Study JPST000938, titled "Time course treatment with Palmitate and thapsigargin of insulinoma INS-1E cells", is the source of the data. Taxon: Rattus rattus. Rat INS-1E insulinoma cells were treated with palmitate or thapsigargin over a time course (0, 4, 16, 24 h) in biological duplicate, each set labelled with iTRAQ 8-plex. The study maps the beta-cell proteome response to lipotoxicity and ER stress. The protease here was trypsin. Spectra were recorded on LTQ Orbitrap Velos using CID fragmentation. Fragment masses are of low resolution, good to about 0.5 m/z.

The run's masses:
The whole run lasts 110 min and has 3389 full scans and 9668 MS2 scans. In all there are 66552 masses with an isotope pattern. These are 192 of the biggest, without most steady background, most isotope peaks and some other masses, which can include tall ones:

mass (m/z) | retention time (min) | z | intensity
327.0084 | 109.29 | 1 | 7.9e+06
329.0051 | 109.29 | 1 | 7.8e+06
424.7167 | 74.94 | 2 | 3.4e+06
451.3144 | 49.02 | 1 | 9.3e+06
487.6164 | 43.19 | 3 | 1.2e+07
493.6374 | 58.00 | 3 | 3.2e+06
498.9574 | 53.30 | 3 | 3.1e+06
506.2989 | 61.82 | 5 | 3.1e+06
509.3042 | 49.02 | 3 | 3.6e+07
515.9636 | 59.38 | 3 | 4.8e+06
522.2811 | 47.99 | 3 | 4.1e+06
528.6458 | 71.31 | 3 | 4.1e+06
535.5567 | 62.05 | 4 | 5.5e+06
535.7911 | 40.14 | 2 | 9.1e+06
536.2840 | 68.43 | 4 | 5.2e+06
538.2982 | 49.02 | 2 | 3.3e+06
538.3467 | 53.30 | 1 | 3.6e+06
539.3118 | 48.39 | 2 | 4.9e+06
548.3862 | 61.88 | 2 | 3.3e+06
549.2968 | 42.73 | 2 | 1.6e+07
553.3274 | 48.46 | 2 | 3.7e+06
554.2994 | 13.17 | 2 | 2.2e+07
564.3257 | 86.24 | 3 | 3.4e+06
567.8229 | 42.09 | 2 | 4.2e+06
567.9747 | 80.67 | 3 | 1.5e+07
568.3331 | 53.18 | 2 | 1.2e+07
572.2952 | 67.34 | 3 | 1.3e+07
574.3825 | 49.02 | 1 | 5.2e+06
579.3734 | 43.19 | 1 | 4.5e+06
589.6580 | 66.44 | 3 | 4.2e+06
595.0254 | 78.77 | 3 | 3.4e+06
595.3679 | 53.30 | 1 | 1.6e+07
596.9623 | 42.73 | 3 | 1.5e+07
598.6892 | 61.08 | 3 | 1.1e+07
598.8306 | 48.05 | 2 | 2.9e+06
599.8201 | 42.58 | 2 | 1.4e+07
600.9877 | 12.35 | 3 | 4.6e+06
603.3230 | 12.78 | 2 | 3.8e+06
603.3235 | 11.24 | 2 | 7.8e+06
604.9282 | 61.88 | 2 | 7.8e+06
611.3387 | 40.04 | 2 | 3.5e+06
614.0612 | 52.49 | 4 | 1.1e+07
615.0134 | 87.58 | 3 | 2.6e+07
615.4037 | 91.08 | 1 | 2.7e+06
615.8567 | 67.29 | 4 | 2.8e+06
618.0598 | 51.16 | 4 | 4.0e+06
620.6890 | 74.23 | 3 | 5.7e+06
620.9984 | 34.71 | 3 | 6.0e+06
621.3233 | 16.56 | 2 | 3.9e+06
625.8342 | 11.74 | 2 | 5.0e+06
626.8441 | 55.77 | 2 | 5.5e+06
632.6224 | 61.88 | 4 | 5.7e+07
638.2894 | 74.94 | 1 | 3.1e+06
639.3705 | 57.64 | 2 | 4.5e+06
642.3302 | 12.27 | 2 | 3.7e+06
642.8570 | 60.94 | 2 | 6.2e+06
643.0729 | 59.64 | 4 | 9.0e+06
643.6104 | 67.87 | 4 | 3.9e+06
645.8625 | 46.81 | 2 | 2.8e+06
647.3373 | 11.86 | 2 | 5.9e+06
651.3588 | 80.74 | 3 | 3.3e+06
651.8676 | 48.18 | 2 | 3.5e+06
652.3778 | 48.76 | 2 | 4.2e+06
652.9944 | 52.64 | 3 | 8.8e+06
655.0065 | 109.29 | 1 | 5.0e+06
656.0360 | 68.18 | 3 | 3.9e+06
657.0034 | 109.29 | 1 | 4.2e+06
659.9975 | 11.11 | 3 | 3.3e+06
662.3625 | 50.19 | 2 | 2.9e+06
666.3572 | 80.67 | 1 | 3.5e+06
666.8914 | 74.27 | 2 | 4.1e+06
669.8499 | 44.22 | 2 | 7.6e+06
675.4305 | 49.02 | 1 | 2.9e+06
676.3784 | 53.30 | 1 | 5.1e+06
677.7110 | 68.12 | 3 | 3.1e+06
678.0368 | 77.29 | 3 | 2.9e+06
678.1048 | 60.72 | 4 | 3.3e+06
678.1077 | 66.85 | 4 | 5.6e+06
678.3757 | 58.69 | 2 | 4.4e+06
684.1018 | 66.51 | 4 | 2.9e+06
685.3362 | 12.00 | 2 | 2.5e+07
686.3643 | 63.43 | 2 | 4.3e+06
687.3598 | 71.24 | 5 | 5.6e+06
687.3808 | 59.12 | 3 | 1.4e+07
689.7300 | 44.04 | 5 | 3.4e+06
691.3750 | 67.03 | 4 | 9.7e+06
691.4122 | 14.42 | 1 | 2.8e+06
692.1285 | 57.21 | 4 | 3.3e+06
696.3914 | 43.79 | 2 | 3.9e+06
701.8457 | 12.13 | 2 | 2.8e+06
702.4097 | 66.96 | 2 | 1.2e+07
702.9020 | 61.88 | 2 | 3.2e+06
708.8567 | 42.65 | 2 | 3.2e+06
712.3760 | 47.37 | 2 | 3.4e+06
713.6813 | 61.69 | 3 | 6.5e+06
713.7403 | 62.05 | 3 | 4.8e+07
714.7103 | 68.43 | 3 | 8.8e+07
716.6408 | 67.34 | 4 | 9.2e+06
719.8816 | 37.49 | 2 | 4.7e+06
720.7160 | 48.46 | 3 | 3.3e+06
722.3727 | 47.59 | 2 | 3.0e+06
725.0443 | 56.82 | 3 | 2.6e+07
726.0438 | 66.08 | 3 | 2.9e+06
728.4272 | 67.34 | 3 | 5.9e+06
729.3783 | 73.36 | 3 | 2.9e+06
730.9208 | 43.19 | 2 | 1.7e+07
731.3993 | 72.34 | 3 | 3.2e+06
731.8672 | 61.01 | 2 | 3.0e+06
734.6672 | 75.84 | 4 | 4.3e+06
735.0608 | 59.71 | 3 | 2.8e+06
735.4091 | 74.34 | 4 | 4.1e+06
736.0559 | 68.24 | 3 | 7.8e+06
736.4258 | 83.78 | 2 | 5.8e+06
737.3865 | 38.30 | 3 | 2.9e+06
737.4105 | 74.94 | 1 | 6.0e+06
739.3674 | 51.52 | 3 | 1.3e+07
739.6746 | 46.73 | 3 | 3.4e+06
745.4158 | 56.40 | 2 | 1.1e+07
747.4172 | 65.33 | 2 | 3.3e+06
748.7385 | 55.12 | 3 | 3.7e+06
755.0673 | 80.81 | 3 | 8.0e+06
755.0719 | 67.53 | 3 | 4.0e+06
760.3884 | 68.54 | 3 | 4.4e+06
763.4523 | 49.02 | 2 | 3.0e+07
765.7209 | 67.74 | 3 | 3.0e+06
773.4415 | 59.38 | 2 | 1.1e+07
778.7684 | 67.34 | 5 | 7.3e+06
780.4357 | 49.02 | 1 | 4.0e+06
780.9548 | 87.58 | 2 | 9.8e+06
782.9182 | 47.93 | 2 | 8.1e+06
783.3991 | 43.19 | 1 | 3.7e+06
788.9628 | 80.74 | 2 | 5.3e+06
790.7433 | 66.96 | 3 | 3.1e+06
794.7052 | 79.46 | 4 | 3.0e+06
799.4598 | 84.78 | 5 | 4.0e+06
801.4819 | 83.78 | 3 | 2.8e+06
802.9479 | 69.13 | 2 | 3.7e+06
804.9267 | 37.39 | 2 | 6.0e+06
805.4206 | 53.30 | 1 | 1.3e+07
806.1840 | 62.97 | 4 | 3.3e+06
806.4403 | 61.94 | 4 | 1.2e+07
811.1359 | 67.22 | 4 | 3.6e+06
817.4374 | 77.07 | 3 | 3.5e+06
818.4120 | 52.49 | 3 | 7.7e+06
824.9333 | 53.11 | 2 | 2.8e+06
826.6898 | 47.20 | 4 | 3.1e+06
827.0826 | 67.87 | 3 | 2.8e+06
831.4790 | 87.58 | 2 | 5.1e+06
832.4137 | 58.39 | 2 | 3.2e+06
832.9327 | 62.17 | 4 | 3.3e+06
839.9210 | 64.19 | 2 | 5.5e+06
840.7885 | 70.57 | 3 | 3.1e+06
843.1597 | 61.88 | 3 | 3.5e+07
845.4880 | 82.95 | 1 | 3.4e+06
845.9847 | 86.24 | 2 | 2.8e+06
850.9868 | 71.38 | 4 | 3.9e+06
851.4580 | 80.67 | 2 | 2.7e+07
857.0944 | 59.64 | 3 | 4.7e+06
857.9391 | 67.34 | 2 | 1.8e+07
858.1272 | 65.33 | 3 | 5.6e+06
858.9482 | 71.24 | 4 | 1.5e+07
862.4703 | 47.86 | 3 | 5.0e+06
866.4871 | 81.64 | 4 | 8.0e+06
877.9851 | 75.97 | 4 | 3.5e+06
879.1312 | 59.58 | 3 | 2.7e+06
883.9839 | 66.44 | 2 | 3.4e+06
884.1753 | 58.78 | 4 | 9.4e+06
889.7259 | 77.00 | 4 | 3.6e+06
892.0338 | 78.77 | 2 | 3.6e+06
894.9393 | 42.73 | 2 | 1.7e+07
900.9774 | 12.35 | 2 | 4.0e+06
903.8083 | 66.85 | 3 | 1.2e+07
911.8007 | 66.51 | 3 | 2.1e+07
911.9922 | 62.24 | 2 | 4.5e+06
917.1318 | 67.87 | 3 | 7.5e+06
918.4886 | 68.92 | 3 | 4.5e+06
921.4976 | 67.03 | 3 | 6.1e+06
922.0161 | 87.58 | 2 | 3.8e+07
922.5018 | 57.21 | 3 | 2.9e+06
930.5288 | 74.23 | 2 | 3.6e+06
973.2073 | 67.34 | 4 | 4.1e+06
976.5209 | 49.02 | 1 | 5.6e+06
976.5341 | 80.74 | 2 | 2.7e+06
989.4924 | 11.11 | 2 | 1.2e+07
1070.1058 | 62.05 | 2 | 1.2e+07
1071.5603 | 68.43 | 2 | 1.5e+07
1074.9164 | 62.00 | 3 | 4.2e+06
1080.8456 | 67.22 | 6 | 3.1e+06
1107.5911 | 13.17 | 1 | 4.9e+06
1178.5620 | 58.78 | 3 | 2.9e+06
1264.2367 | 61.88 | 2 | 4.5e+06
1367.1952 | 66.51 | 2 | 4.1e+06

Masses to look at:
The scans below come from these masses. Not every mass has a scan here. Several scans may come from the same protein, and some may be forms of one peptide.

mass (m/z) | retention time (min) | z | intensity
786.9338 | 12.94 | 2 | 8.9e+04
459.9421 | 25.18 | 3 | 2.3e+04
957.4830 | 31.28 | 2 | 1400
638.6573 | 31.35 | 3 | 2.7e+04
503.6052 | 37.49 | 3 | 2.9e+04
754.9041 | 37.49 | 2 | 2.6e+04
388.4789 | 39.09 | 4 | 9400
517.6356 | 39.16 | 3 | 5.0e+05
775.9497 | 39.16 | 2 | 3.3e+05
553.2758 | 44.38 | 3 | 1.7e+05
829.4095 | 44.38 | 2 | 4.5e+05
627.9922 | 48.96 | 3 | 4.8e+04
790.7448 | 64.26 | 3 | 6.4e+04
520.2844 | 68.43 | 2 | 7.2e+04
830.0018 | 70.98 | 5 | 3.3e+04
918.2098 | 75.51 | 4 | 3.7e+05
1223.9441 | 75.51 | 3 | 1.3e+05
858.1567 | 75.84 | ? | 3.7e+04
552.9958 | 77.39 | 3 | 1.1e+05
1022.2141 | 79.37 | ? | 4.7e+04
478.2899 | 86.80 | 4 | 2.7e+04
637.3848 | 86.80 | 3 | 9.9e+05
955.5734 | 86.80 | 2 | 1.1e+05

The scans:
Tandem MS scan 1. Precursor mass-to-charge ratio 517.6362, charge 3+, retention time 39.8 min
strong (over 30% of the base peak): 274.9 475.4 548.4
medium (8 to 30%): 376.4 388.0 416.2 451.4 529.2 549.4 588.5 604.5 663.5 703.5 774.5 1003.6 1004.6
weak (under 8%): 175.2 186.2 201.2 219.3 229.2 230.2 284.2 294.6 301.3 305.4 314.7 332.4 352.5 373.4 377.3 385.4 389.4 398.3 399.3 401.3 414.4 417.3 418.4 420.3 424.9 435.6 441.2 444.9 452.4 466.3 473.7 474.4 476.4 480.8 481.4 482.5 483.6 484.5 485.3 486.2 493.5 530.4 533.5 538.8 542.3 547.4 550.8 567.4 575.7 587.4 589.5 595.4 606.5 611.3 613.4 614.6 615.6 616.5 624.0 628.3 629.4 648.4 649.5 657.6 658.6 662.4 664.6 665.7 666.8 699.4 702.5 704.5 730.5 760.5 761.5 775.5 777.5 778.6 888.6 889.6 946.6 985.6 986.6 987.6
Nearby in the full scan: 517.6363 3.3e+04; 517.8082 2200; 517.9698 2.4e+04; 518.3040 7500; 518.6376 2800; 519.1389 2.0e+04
Ranking: {"[iTRAQ8plex]-AVLDANDPK[iTRAQ8plex]": "99%"}
Source protein: Sterol-4-alpha-carboxylate 3-dehydrogenase, decarboxylating (Nsdhl, Q5PPL3, Rattus norvegicus)
Peaks accounted for: 274.9: y(2)^2; 376.4: b(1); 377.3: b(1) 13C; 388.0: b(5)^2; 389.4: y(4)^2; 424.9: y(5)^2; 444.9: b(6)^2; 451.4: y(1); 452.4: y(1) 13C; 475.4: b(2); 476.4: b(2) 13C; 482.5: y(6)^2; 548.4: y(2); 549.4: y(2) 13C; 550.8: b(8)^2; 588.5: b(3) or y(8)^2; 663.5: y(3); 664.6: y(3) 13C; 703.5: b(4); 704.5: b(4) 13C; 760.5: y(4)-NH3; 761.5: y(4)-NH3 13C; 774.5: b(5); 775.5: b(5) 13C; 777.5: y(4); 778.6: y(4) 13C; 888.6: b(6); 889.6: b(6) 13C; 985.6: b(7)-H2O; 986.6: b(7)-NH3; 987.6: b(7)-NH3 13C; 1003.6: b(7); 1004.6: b(7) 13C

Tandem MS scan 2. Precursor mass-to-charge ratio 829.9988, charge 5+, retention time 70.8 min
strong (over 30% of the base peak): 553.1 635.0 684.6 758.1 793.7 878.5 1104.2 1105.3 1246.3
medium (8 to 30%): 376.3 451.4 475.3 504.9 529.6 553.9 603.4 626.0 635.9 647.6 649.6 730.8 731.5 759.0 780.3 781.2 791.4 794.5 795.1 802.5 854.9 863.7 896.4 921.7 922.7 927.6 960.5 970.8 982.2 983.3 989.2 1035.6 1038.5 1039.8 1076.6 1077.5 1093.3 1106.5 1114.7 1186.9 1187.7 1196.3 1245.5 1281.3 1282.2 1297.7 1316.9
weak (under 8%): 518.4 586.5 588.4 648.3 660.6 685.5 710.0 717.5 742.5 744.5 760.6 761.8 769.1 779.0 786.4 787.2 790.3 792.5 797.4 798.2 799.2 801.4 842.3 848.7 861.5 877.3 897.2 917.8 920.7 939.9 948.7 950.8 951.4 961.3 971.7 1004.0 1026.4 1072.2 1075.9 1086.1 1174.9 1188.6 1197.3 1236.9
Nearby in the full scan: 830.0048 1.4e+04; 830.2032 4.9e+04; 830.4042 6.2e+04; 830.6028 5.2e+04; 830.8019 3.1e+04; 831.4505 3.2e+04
Ranking: {"[iTRAQ8plex]-AVQGM[Oxidation]LDFDYVC[Carbamidomethyl]SRDEPSVAAM[Oxidation]VYPFTGDHK[iTRAQ8plex]": "99%"}
Source protein: ATP-citrate synthase (Acly, P16638, Rattus norvegicus)
Peaks accounted for: 376.3: b(1); 451.4: y(1); 475.3: b(2); 504.9: y(6)^2; 588.4: y(2); 603.4: b(3); 635.0: y(8)^2; 647.6: y(15)^3; 684.6: y(9)^2 or y(16)-H2O^3; 742.5: y(4)-H2O; 758.1: y(10)^2; 760.6: y(4); 793.7: y(11)^2; 861.5: y(5); 878.5: y(13)^2; 896.4: y(21)^3; 920.7: b(6); 970.8: y(15)^2; 982.2: b(14)^2; 1035.6: b(7); 1039.8: b(15)^2; 1104.2: b(16)^2; 1196.3: b(18)^2; 1245.5: b(19)^2; 1281.3: b(20)^2; 1297.7: b(9); 1316.9: b(21)^2

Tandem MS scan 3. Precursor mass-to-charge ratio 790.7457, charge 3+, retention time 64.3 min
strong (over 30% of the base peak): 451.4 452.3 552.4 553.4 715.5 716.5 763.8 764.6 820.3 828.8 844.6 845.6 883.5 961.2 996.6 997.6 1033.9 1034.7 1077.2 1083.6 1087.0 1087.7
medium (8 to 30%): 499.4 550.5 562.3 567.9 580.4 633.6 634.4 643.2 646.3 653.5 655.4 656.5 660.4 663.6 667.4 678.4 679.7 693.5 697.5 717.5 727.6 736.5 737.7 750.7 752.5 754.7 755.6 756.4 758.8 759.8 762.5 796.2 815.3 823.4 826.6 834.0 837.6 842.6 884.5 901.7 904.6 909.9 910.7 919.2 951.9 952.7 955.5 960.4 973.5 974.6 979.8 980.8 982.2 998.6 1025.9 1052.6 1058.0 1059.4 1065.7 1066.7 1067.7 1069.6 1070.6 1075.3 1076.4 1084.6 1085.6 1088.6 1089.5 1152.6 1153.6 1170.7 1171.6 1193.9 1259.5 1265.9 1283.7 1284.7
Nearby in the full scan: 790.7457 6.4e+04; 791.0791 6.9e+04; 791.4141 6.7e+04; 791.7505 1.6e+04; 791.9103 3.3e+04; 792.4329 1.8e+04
Ranking: {"[iTRAQ8plex]-FTNSELSSLNEEYTK[iTRAQ8plex]": "99%"}
Source protein: DNA mismatch repair protein Msh2 (Msh2, P54275, Rattus norvegicus)
Peaks accounted for: 451.4: y(1); 552.4: y(2); 667.4: b(3); 697.5: y(3)-H2O; 715.5: y(3); 716.5: y(3) 13C; 736.5: b(4)-H2O; 763.8: b(11)^2; 828.8: b(12)^2; 844.6: y(4); 883.5: b(5); 884.5: b(5) 13C; 955.5: y(5)-H2O; 973.5: y(5); 974.6: y(5) 13C; 996.6: b(6); 997.6: b(6) 13C; 1069.6: y(6)-H2O; 1070.6: y(6)-NH3; 1083.6: b(7); 1084.6: b(7) 13C; 1087.7: y(6); 1088.6: y(6) 13C; 1170.7: b(8); 1283.7: b(9)

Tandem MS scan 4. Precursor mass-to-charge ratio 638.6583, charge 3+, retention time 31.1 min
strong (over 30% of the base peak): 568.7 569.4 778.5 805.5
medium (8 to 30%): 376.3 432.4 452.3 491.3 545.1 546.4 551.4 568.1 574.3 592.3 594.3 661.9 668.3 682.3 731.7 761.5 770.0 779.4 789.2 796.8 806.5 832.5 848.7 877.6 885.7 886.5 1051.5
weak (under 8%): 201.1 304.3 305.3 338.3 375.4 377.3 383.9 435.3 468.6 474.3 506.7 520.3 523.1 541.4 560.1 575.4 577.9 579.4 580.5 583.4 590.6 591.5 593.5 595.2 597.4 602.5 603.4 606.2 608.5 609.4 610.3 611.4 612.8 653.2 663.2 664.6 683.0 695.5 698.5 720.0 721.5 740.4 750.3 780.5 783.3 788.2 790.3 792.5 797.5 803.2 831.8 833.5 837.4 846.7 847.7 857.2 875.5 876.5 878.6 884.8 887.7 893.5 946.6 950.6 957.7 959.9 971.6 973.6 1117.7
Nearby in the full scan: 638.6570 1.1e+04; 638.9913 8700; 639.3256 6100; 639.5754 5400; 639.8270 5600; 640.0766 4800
Ranking: {"[iTRAQ8plex]-ATDRDTGDGGLVNYR": "99%"}
Source protein: Cadherin-23 (Cdh23, P58365, Rattus norvegicus)
Peaks accounted for: 338.3: y(2); 376.3: b(1); 377.3: b(1) 13C; 432.4: b(5)^2; 452.3: y(3); 551.4: y(4); 568.7: b(8)^2; 574.3: b(3)-H2O; 575.4: b(3)-H2O 13C; 592.3: b(3); 593.5: b(3) 13C; 661.9: y(12)^2; 682.3: b(11)^2; 731.7: b(12)^2; 770.0: y(14)^2; 778.5: y(7); 779.4: y(7) 13C; 789.2: b(13)^2; 893.5: y(8); 950.6: y(9); 1051.5: y(10)

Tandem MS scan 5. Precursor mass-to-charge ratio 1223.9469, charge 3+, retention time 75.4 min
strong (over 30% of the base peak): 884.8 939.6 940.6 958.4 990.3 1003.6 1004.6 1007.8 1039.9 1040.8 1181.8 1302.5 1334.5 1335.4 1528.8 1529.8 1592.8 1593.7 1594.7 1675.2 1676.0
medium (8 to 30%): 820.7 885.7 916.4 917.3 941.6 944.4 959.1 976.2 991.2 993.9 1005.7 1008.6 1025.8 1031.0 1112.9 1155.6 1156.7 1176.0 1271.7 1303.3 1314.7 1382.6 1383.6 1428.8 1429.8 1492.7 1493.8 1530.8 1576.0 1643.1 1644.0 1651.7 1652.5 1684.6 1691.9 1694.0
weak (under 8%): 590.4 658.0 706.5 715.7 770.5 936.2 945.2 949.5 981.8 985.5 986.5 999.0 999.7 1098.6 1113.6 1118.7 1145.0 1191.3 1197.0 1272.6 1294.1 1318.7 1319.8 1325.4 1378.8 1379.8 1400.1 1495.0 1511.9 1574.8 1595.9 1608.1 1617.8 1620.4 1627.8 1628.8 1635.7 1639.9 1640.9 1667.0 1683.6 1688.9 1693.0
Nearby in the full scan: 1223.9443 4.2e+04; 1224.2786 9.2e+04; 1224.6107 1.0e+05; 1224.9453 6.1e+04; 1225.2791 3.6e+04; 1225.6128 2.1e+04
Ranking: {"[iTRAQ8plex]-SSSGM[Oxidation]PIRIENPNQFVPLYTDPQEVLDM[Oxidation]R": "90%"}
Source protein: Beta-adducin (Add2, Q05764, Rattus norvegicus)
Peaks accounted for: 770.5: b(5); 916.4: b(14)^2; 985.5: y(8)-H2O; 990.3: b(15)^2; 1003.6: y(8); 1004.6: y(8) 13C; 1039.9: b(16)^2; 1334.5: b(21)^2; 1378.8: b(10); 1379.8: b(10) 13C; 1382.6: y(11); 1383.6: y(11) 13C; 1492.7: b(11); 1493.8: b(11) 13C; 1574.8: y(13)-H2O; 1592.8: y(13); 1593.7: y(13) 13C; 1639.9: y(28)^2; 1675.2: b(27)^2; 1691.9: y(14); 1693.0: y(14) 13C

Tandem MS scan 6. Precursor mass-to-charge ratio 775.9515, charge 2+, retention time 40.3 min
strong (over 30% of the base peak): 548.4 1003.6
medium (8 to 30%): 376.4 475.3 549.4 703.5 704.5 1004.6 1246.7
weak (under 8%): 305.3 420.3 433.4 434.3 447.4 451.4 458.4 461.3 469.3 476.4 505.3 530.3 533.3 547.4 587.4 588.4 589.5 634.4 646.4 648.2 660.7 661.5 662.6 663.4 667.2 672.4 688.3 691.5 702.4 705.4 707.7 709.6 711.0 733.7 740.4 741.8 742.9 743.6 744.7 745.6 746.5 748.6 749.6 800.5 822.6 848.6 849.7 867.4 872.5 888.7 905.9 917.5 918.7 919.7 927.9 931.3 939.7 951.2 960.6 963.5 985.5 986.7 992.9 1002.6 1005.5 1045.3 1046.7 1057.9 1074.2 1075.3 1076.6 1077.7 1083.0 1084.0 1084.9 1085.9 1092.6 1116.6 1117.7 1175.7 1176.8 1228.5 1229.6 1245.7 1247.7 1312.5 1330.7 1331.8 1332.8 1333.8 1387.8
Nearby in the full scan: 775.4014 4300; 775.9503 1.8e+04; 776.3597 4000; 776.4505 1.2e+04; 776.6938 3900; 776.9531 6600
Same neutral mass as scan 1, at another charge and at about the same time. The peaks in common include that scan's b(1), b(2), b(4), b(6), b(7), y(1) and y(2).
Ranking: {"[iTRAQ8plex]-AVLDANDPK[iTRAQ8plex]": "99%"}
Source protein: Sterol-4-alpha-carboxylate 3-dehydrogenase, decarboxylating (Nsdhl, Q5PPL3, Rattus norvegicus)
Peaks accounted for: 376.4: b(1); 434.3: y(1)-NH3; 451.4: y(1); 458.4: b(2)-NH3; 475.3: b(2); 476.4: b(2) 13C; 548.4: y(2); 549.4: y(2) 13C; 588.4: b(3); 589.5: b(3) 13C; 703.5: b(4); 848.6: y(5); 849.7: y(5) 13C; 888.7: b(6); 963.5: y(6); 985.5: b(7)-H2O; 986.7: b(7)-H2O 13C; 1003.6: b(7); 1004.6: b(7) 13C; 1076.6: y(7); 1077.7: y(7) 13C; 1175.7: y(8); 1176.8: y(8) 13C

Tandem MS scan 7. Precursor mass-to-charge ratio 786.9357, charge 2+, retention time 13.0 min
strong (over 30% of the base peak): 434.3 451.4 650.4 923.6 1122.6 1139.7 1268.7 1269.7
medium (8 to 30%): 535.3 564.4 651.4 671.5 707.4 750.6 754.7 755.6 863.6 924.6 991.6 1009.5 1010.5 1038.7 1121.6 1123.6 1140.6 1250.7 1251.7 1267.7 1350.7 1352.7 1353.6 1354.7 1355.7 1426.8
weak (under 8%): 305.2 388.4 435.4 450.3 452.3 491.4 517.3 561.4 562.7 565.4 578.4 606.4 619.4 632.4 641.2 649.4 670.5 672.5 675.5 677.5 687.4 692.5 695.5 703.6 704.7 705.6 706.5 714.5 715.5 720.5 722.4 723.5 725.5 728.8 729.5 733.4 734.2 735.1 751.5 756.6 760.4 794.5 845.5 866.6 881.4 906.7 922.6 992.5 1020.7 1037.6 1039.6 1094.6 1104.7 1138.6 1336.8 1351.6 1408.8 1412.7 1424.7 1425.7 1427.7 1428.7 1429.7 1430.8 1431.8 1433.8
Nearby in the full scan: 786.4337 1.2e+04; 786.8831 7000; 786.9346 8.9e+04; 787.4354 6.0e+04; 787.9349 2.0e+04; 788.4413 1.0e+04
Ranking: {"[iTRAQ8plex]-ETDGSSQIK[iTRAQ8plex]": "99%"}
Source protein: General transcription factor II-I (Gtf2i, Q5U2Y1, Rattus norvegicus)
Peaks accounted for: 434.3: b(1); 435.4: b(1) 13C; 451.4: y(1); 452.3: y(1) 13C; 517.3: b(2)-H2O; 535.3: b(2); 564.4: y(2); 565.4: y(2) 13C; 632.4: b(3)-H2O; 650.4: b(3); 651.4: b(3) 13C; 675.5: y(3)-NH3; 692.5: y(3); 707.4: b(4); 794.5: b(5); 866.6: y(5); 923.6: y(6); 924.6: y(6) 13C; 991.6: b(7)-H2O; 1009.5: b(7); 1010.5: b(7) 13C; 1020.7: y(7)-H2O; 1038.7: y(7); 1039.6: y(7) 13C; 1094.6: a(8); 1104.7: b(8)-H2O; 1121.6: y(8)-H2O; 1122.6: b(8); 1123.6: b(8) 13C; 1139.7: y(8); 1140.6: y(8) 13C

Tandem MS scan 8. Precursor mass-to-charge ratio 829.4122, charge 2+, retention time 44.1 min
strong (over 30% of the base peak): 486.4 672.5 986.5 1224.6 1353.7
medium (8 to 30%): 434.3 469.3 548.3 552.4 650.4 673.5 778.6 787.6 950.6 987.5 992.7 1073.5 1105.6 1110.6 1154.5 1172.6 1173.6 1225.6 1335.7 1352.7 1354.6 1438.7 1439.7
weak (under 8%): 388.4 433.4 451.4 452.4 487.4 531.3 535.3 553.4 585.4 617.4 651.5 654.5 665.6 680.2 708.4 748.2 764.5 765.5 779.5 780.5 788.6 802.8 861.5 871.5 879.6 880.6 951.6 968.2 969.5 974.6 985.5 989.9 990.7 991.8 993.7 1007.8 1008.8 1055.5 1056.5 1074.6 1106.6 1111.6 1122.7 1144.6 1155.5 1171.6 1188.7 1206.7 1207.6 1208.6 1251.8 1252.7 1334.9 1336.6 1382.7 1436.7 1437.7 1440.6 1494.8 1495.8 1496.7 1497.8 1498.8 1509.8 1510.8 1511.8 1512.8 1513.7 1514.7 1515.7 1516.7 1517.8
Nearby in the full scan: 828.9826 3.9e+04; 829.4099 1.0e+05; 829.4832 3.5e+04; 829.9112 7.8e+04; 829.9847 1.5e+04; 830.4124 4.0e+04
Ranking: {"[iTRAQ8plex]-ENC[Carbamidomethyl]YDSVPITR": "99%"}
Source protein: Coronin (Coro2a, A0A0G2QC56, Rattus norvegicus)
Peaks accounted for: 434.3: b(1); 469.3: y(4)-NH3; 486.4: y(4); 487.4: y(4) 13C; 531.3: b(2)-NH3; 548.3: b(2); 585.4: y(5); 654.5: y(6)-H2O; 672.5: y(6); 673.5: y(6) 13C; 708.4: b(3); 787.6: y(7); 788.6: y(7) 13C; 871.5: b(4); 950.6: y(8); 951.6: y(8) 13C; 969.5: b(5)-NH3; 986.5: b(5); 987.5: b(5) 13C; 1055.5: b(6)-H2O; 1073.5: b(6); 1074.6: b(6) 13C; 1110.6: y(9); 1111.6: y(9) 13C; 1144.6: a(7); 1154.5: b(7)-H2O; 1172.6: b(7); 1173.6: b(7) 13C; 1206.7: y(10)-H2O; 1207.6: y(10)-NH3; 1208.6: y(10)-NH3 13C; 1224.6: y(10); 1225.6: y(10) 13C; 1382.7: b(9)

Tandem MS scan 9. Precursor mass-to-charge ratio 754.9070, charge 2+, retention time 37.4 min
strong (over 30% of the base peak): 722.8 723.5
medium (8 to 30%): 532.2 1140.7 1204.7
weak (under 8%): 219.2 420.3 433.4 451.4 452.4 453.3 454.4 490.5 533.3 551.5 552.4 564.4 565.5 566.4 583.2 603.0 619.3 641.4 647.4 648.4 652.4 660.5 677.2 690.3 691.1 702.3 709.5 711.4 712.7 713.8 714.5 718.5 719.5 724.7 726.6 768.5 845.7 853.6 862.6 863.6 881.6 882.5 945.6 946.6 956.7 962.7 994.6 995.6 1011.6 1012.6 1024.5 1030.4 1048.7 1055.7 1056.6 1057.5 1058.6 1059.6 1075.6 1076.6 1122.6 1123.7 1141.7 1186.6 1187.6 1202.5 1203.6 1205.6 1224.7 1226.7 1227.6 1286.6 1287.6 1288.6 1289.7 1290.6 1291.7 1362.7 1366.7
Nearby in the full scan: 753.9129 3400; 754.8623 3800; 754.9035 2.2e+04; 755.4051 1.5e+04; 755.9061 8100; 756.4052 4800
Ranking: {"[Acetyl]-M[Oxidation]DRGEQGLLK[iTRAQ8plex]": "90%"}
Source protein: Tumor protein D52 (Tpd52, A0ABK0LBP7, Rattus norvegicus)
Peaks accounted for: 451.4: y(1); 452.4: y(1) 13C; 564.4: y(2); 565.5: y(2) 13C; 603.0: y(8)^2; 647.4: b(5); 845.7: y(5)-NH3; 945.6: b(8); 946.6: b(8) 13C; 1058.6: b(9); 1059.6: b(9) 13C; 1204.7: y(8); 1205.6: y(8) 13C

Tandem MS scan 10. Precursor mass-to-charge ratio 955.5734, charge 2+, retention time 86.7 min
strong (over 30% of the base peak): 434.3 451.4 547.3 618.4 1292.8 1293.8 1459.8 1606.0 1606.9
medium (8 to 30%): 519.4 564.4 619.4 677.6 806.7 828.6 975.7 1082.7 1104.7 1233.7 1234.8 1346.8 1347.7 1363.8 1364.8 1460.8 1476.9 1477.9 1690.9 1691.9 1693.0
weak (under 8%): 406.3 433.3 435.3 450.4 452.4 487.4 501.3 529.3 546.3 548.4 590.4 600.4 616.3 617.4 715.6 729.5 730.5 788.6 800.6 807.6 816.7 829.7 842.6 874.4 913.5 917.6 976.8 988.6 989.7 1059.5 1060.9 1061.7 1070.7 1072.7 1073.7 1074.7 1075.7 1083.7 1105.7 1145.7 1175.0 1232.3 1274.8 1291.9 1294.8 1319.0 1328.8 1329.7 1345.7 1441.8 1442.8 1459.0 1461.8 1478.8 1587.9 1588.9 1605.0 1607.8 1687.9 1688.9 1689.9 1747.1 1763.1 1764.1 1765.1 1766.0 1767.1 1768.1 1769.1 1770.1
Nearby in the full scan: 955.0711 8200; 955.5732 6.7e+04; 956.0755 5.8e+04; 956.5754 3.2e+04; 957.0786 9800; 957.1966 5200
Ranking: {"[iTRAQ8plex]-ELAPLFEELIK[iTRAQ8plex]": "99%"}
Source protein: Ragulator complex protein LAMTOR3 (Lamtor3, Q5U204, Rattus norvegicus)
Peaks accounted for: 406.3: a(1); 433.3: y(1)-H2O; 434.3: b(1); 435.3: b(1) 13C; 451.4: y(1); 452.4: y(1) 13C; 519.4: a(2); 529.3: b(2)-H2O; 546.3: y(2)-H2O; 547.3: b(2); 548.4: b(2) 13C; 564.4: y(2); 590.4: a(3); 600.4: b(3)-H2O; 618.4: b(3); 619.4: b(3) 13C; 677.6: y(3); 715.6: b(4); 788.6: y(4)-H2O; 800.6: a(5); 806.7: y(4); 807.6: y(4) 13C; 828.6: b(5); 829.7: b(5) 13C; 917.6: y(5)-H2O; 975.7: b(6); 976.8: b(6) 13C; 1082.7: y(6); 1083.7: y(6) 13C; 1104.7: b(7); 1105.7: b(7) 13C; 1233.7: b(8); 1234.8: b(8) 13C; 1274.8: y(8)-H2O; 1292.8: y(8); 1293.8: y(8) 13C; 1328.8: b(9)-H2O; 1329.7: b(9)-H2O 13C; 1346.8: b(9); 1347.7: b(9) 13C; 1363.8: y(9); 1364.8: y(9) 13C; 1441.8: b(10)-H2O; 1459.0: y(10)-H2O; 1459.8: b(10); 1460.8: b(10) 13C; 1476.9: y(10); 1477.9: y(10) 13C

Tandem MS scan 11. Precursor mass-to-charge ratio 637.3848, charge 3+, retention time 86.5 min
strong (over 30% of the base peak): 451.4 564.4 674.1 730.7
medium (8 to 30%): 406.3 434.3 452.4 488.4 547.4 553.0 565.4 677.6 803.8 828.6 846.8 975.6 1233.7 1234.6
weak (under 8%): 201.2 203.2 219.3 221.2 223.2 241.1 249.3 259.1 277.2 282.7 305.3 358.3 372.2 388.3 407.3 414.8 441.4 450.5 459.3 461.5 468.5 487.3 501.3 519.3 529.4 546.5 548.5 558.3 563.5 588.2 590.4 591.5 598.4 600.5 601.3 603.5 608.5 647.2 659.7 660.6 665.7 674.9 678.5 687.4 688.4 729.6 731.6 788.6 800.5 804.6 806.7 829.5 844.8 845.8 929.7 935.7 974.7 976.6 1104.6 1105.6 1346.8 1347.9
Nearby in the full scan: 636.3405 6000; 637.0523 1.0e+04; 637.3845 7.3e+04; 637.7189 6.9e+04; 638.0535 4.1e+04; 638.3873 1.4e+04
Same neutral mass as scan 10, at another charge and at about the same time. Recurring here: scan 10's b(6), b(7), b(8), b(9), y(1), y(2), y(3) and y(4).
Ranking: {"[iTRAQ8plex]-ELAPLFEELIK[iTRAQ8plex]": "99%"}
Source protein: Ragulator complex protein LAMTOR3 (Lamtor3, Q5U204, Rattus norvegicus)
Peaks accounted for: 406.3: a(1); 434.3: b(1); 451.4: y(1); 452.4: y(1) 13C; 488.4: b(6)^2; 519.3: a(2); 546.5: y(2)-H2O; 547.4: b(2); 548.5: b(2) 13C; 553.0: b(7)^2; 564.4: y(2); 565.4: y(2) 13C; 590.4: a(3); 608.5: b(8)-H2O^2; 674.1: b(9)^2; 677.6: y(3); 678.5: y(3) 13C; 687.4: a(4); 730.7: b(10)^2; 806.7: y(4); 828.6: b(5); 829.5: b(5) 13C; 975.6: b(6); 976.6: b(6) 13C; 1104.6: b(7); 1105.6: b(7) 13C; 1233.7: b(8); 1234.6: b(8) 13C; 1346.8: b(9); 1347.9: b(9) 13C

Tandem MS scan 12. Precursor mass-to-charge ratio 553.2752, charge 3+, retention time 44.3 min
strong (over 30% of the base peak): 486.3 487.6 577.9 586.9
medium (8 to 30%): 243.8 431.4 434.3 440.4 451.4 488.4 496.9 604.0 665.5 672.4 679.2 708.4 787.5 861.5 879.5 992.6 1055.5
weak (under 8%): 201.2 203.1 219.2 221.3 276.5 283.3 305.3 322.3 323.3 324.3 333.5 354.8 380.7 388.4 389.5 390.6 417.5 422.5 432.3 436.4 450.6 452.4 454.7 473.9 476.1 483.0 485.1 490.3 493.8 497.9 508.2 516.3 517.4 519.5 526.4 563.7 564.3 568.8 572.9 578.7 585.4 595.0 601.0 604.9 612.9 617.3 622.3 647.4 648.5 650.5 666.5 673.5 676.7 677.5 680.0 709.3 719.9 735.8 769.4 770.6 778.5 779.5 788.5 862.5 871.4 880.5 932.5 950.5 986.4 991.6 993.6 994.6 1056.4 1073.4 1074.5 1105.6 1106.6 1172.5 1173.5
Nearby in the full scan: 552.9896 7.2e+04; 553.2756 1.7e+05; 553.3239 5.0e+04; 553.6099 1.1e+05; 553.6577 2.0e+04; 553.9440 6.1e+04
Same neutral mass as scan 8, at another charge and at about the same time. Recurring here: that scan's b(5), b(6), b(7), y(4), y(5), y(6), y(7) and y(8).
Ranking: {"[iTRAQ8plex]-ENC[Carbamidomethyl]YDSVPITR": "99%"}
Source protein: Coronin (Coro2a, A0A0G2QC56, Rattus norvegicus)
Peaks accounted for: 243.8: y(4)^2; 434.3: b(1); 486.3: y(4); 493.8: b(5)^2; 577.9: b(7)-H2O^2; 585.4: y(5); 586.9: b(7)^2; 604.0: y(10)-H2O^2; 672.4: y(6); 673.5: y(6) 13C; 708.4: b(3); 709.3: b(3) 13C; 769.4: y(7)-H2O; 770.6: y(7)-H2O 13C; 787.5: y(7); 788.5: y(7) 13C; 871.4: b(4); 950.5: y(8); 986.4: b(5); 1055.5: b(6)-H2O; 1073.4: b(6); 1074.5: b(6) 13C; 1172.5: b(7); 1173.5: b(7) 13C

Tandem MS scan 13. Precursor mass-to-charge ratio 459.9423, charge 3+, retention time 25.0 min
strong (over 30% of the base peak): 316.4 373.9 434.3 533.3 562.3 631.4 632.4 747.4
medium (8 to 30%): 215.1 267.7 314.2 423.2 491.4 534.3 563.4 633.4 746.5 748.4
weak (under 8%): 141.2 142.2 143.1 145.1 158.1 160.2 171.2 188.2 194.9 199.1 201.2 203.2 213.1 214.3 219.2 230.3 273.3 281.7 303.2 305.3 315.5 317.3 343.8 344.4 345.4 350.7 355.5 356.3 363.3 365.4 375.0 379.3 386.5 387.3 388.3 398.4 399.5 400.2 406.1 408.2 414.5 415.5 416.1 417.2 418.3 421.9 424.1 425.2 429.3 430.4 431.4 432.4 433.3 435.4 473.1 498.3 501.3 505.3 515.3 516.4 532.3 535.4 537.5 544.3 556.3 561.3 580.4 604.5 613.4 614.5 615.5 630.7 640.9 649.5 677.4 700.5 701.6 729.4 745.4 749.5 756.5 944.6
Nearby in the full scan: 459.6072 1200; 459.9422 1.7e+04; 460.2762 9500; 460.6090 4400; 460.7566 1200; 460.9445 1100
Ranking: unassigned

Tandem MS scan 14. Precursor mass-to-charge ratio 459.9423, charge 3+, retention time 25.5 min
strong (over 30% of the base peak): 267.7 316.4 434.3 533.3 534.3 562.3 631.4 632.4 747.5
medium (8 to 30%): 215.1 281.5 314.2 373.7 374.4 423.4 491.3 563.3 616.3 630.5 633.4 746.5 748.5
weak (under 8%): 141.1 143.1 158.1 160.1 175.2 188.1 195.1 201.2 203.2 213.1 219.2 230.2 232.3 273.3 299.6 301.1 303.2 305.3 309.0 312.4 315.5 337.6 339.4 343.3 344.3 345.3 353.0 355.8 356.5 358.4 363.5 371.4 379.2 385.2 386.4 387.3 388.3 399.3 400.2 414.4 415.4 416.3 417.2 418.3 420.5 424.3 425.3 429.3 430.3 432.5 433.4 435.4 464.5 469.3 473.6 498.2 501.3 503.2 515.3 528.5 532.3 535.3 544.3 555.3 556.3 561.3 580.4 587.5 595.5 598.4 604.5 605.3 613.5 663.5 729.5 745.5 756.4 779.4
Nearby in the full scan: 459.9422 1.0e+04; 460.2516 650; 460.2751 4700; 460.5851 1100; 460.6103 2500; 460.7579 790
Ranking: {"[iTRAQ8plex]-EVVDPT[Dehydrated]K[iTRAQ8plex]": "90%"}
Source protein: Alpha-2-HS-glycoprotein (AHSG, P12763, Bos taurus), a common contaminant
Peaks accounted for: 316.4: y(3)^2; 373.7: y(4)^2; 374.4: b(4)^2; 423.4: y(5)^2; 434.3: b(1); 435.4: b(1) 13C; 533.3: b(2); 631.4: y(3); 746.5: y(4); 747.5: b(4); 748.5: b(4) 13C

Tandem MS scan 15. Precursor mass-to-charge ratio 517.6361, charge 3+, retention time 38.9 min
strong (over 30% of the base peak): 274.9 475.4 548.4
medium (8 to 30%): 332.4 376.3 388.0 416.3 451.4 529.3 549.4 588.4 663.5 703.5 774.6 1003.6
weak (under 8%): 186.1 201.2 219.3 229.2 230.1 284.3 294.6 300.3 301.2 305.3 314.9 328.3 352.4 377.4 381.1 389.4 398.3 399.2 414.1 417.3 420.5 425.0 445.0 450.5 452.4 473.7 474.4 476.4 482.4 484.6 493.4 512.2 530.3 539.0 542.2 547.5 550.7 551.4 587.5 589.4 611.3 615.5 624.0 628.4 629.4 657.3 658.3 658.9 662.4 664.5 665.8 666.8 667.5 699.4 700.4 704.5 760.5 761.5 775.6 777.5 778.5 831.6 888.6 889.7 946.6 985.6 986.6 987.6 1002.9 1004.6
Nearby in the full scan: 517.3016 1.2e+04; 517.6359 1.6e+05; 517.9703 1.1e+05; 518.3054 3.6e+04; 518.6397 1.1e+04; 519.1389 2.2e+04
The same precursor as scan 1. The peaks in common include that scan's y(1), y(2), y(2)^2, y(3), y(4), y(4)^2, y(5)^2 and y(6)^2.
Ranking: {"[iTRAQ8plex]-AVLDANDPK[iTRAQ8plex]": "99%"}
Source protein: Sterol-4-alpha-carboxylate 3-dehydrogenase, decarboxylating (Nsdhl, Q5PPL3, Rattus norvegicus)
Peaks accounted for: 274.9: y(2)^2; 332.4: y(3)^2; 352.4: b(4)^2; 376.3: b(1); 377.4: b(1) 13C; 388.0: b(5)^2; 389.4: y(4)^2; 425.0: y(5)^2; 451.4: y(1); 452.4: y(1) 13C; 475.4: b(2); 476.4: b(2) 13C; 482.4: y(6)^2; 539.0: y(7)^2; 548.4: y(2); 549.4: y(2) 13C; 588.4: b(3) or y(8)^2; 663.5: y(3); 664.5: y(3) 13C; 703.5: b(4); 704.5: b(4) 13C; 760.5: y(4)-NH3; 761.5: y(4)-NH3 13C; 774.6: b(5); 775.6: b(5) 13C; 777.5: y(4); 778.5: y(4) 13C; 888.6: b(6); 889.7: b(6) 13C; 985.6: b(7)-H2O; 986.6: b(7)-NH3; 987.6: b(7)-NH3 13C; 1003.6: b(7); 1004.6: b(7) 13C

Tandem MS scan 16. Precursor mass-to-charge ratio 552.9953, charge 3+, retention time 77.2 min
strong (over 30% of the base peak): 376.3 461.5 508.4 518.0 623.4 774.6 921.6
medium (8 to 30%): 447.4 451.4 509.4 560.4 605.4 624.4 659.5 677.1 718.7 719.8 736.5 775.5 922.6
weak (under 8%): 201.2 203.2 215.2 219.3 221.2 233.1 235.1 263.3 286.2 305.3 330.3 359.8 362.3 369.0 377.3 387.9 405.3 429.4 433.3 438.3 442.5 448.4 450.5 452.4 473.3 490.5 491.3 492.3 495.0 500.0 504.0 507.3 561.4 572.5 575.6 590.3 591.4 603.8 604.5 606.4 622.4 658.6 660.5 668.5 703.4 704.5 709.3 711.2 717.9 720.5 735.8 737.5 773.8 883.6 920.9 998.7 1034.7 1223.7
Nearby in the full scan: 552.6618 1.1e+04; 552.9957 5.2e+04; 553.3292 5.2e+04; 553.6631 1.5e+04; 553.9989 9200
Ranking: {"[iTRAQ8plex]-AALVDFLDGK[iTRAQ8plex]": "99%"}
Source protein: SKI3 subunit of superkiller complex (Skic3, D3ZL50, Rattus norvegicus)
Peaks accounted for: 369.0: y(4)^2; 376.3: b(1); 377.3: b(1) 13C; 387.9: b(5)^2; 442.5: y(5)^2; 447.4: b(2); 448.4: b(2) 13C; 451.4: y(1); 461.5: b(6)^2; 500.0: y(6)^2; 508.4: y(2); 509.4: y(2) 13C; 518.0: b(7)^2; 560.4: b(3); 561.4: b(3) 13C; 575.6: b(8)^2; 605.4: y(3)-H2O; 623.4: y(3); 624.4: y(3) 13C; 659.5: b(4); 660.5: b(4) 13C; 736.5: y(4); 737.5: y(4) 13C; 774.6: b(5); 775.5: b(5) 13C; 883.6: y(5); 921.6: b(6); 922.6: b(6) 13C; 1034.7: b(7)

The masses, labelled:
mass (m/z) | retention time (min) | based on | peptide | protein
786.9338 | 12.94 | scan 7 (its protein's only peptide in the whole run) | [iTRAQ8plex]-ETDGSSQIK[iTRAQ8plex] | Gtf2i (rests on one peptide)
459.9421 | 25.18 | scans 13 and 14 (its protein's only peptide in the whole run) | [iTRAQ8plex]-EVVDPT[Dehydrated]K[iTRAQ8plex] | AHSG of Bos taurus, a contaminant (rests on one peptide)
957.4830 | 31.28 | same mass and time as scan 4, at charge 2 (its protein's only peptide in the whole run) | [iTRAQ8plex]-ATDRDTGDGGLVNYR | Cdh23 (rests on one peptide)
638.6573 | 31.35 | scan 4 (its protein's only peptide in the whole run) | [iTRAQ8plex]-ATDRDTGDGGLVNYR | Cdh23 (rests on one peptide)
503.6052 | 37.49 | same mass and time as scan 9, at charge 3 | [Acetyl]-M[Oxidation]DRGEQGLLK[iTRAQ8plex] | Tpd52
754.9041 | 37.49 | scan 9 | [Acetyl]-M[Oxidation]DRGEQGLLK[iTRAQ8plex] | Tpd52
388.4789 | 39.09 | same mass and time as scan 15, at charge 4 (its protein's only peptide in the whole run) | [iTRAQ8plex]-AVLDANDPK[iTRAQ8plex] | Nsdhl (rests on one peptide)
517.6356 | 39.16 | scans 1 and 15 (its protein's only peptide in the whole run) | [iTRAQ8plex]-AVLDANDPK[iTRAQ8plex] | Nsdhl (rests on one peptide)
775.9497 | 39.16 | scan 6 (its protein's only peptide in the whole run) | [iTRAQ8plex]-AVLDANDPK[iTRAQ8plex] | Nsdhl (rests on one peptide)
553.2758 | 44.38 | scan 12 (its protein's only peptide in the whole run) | [iTRAQ8plex]-ENC[Carbamidomethyl]YDSVPITR | Coro2a (rests on one peptide)
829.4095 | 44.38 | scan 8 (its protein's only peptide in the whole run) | [iTRAQ8plex]-ENC[Carbamidomethyl]YDSVPITR | Coro2a (rests on one peptide)
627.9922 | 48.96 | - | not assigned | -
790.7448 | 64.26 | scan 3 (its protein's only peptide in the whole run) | [iTRAQ8plex]-FTNSELSSLNEEYTK[iTRAQ8plex] | Msh2 (rests on one peptide)
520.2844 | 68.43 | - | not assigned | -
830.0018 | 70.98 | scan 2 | [iTRAQ8plex]-AVQGM[Oxidation]LDFDYVC[Carbamidomethyl]SRDEPSVAAM[Oxidation]VYPFTGDHK[iTRAQ8plex] | Acly
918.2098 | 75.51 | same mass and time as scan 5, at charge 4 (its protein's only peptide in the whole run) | [iTRAQ8plex]-SSSGM[Oxidation]PIRIENPNQFVPLYTDPQEVLDM[Oxidation]R | Add2 (rests on one peptide)
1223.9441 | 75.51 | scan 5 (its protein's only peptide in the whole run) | [iTRAQ8plex]-SSSGM[Oxidation]PIRIENPNQFVPLYTDPQEVLDM[Oxidation]R | Add2 (rests on one peptide)
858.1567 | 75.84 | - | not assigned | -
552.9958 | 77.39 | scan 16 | [iTRAQ8plex]-AALVDFLDGK[iTRAQ8plex] | Skic3
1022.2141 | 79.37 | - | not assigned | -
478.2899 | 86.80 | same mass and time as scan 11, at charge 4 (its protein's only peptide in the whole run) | [iTRAQ8plex]-ELAPLFEELIK[iTRAQ8plex] | Lamtor3 (rests on one peptide)
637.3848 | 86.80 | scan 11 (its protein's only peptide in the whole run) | [iTRAQ8plex]-ELAPLFEELIK[iTRAQ8plex] | Lamtor3 (rests on one peptide)
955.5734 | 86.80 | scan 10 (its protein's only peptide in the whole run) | [iTRAQ8plex]-ELAPLFEELIK[iTRAQ8plex] | Lamtor3 (rests on one peptide)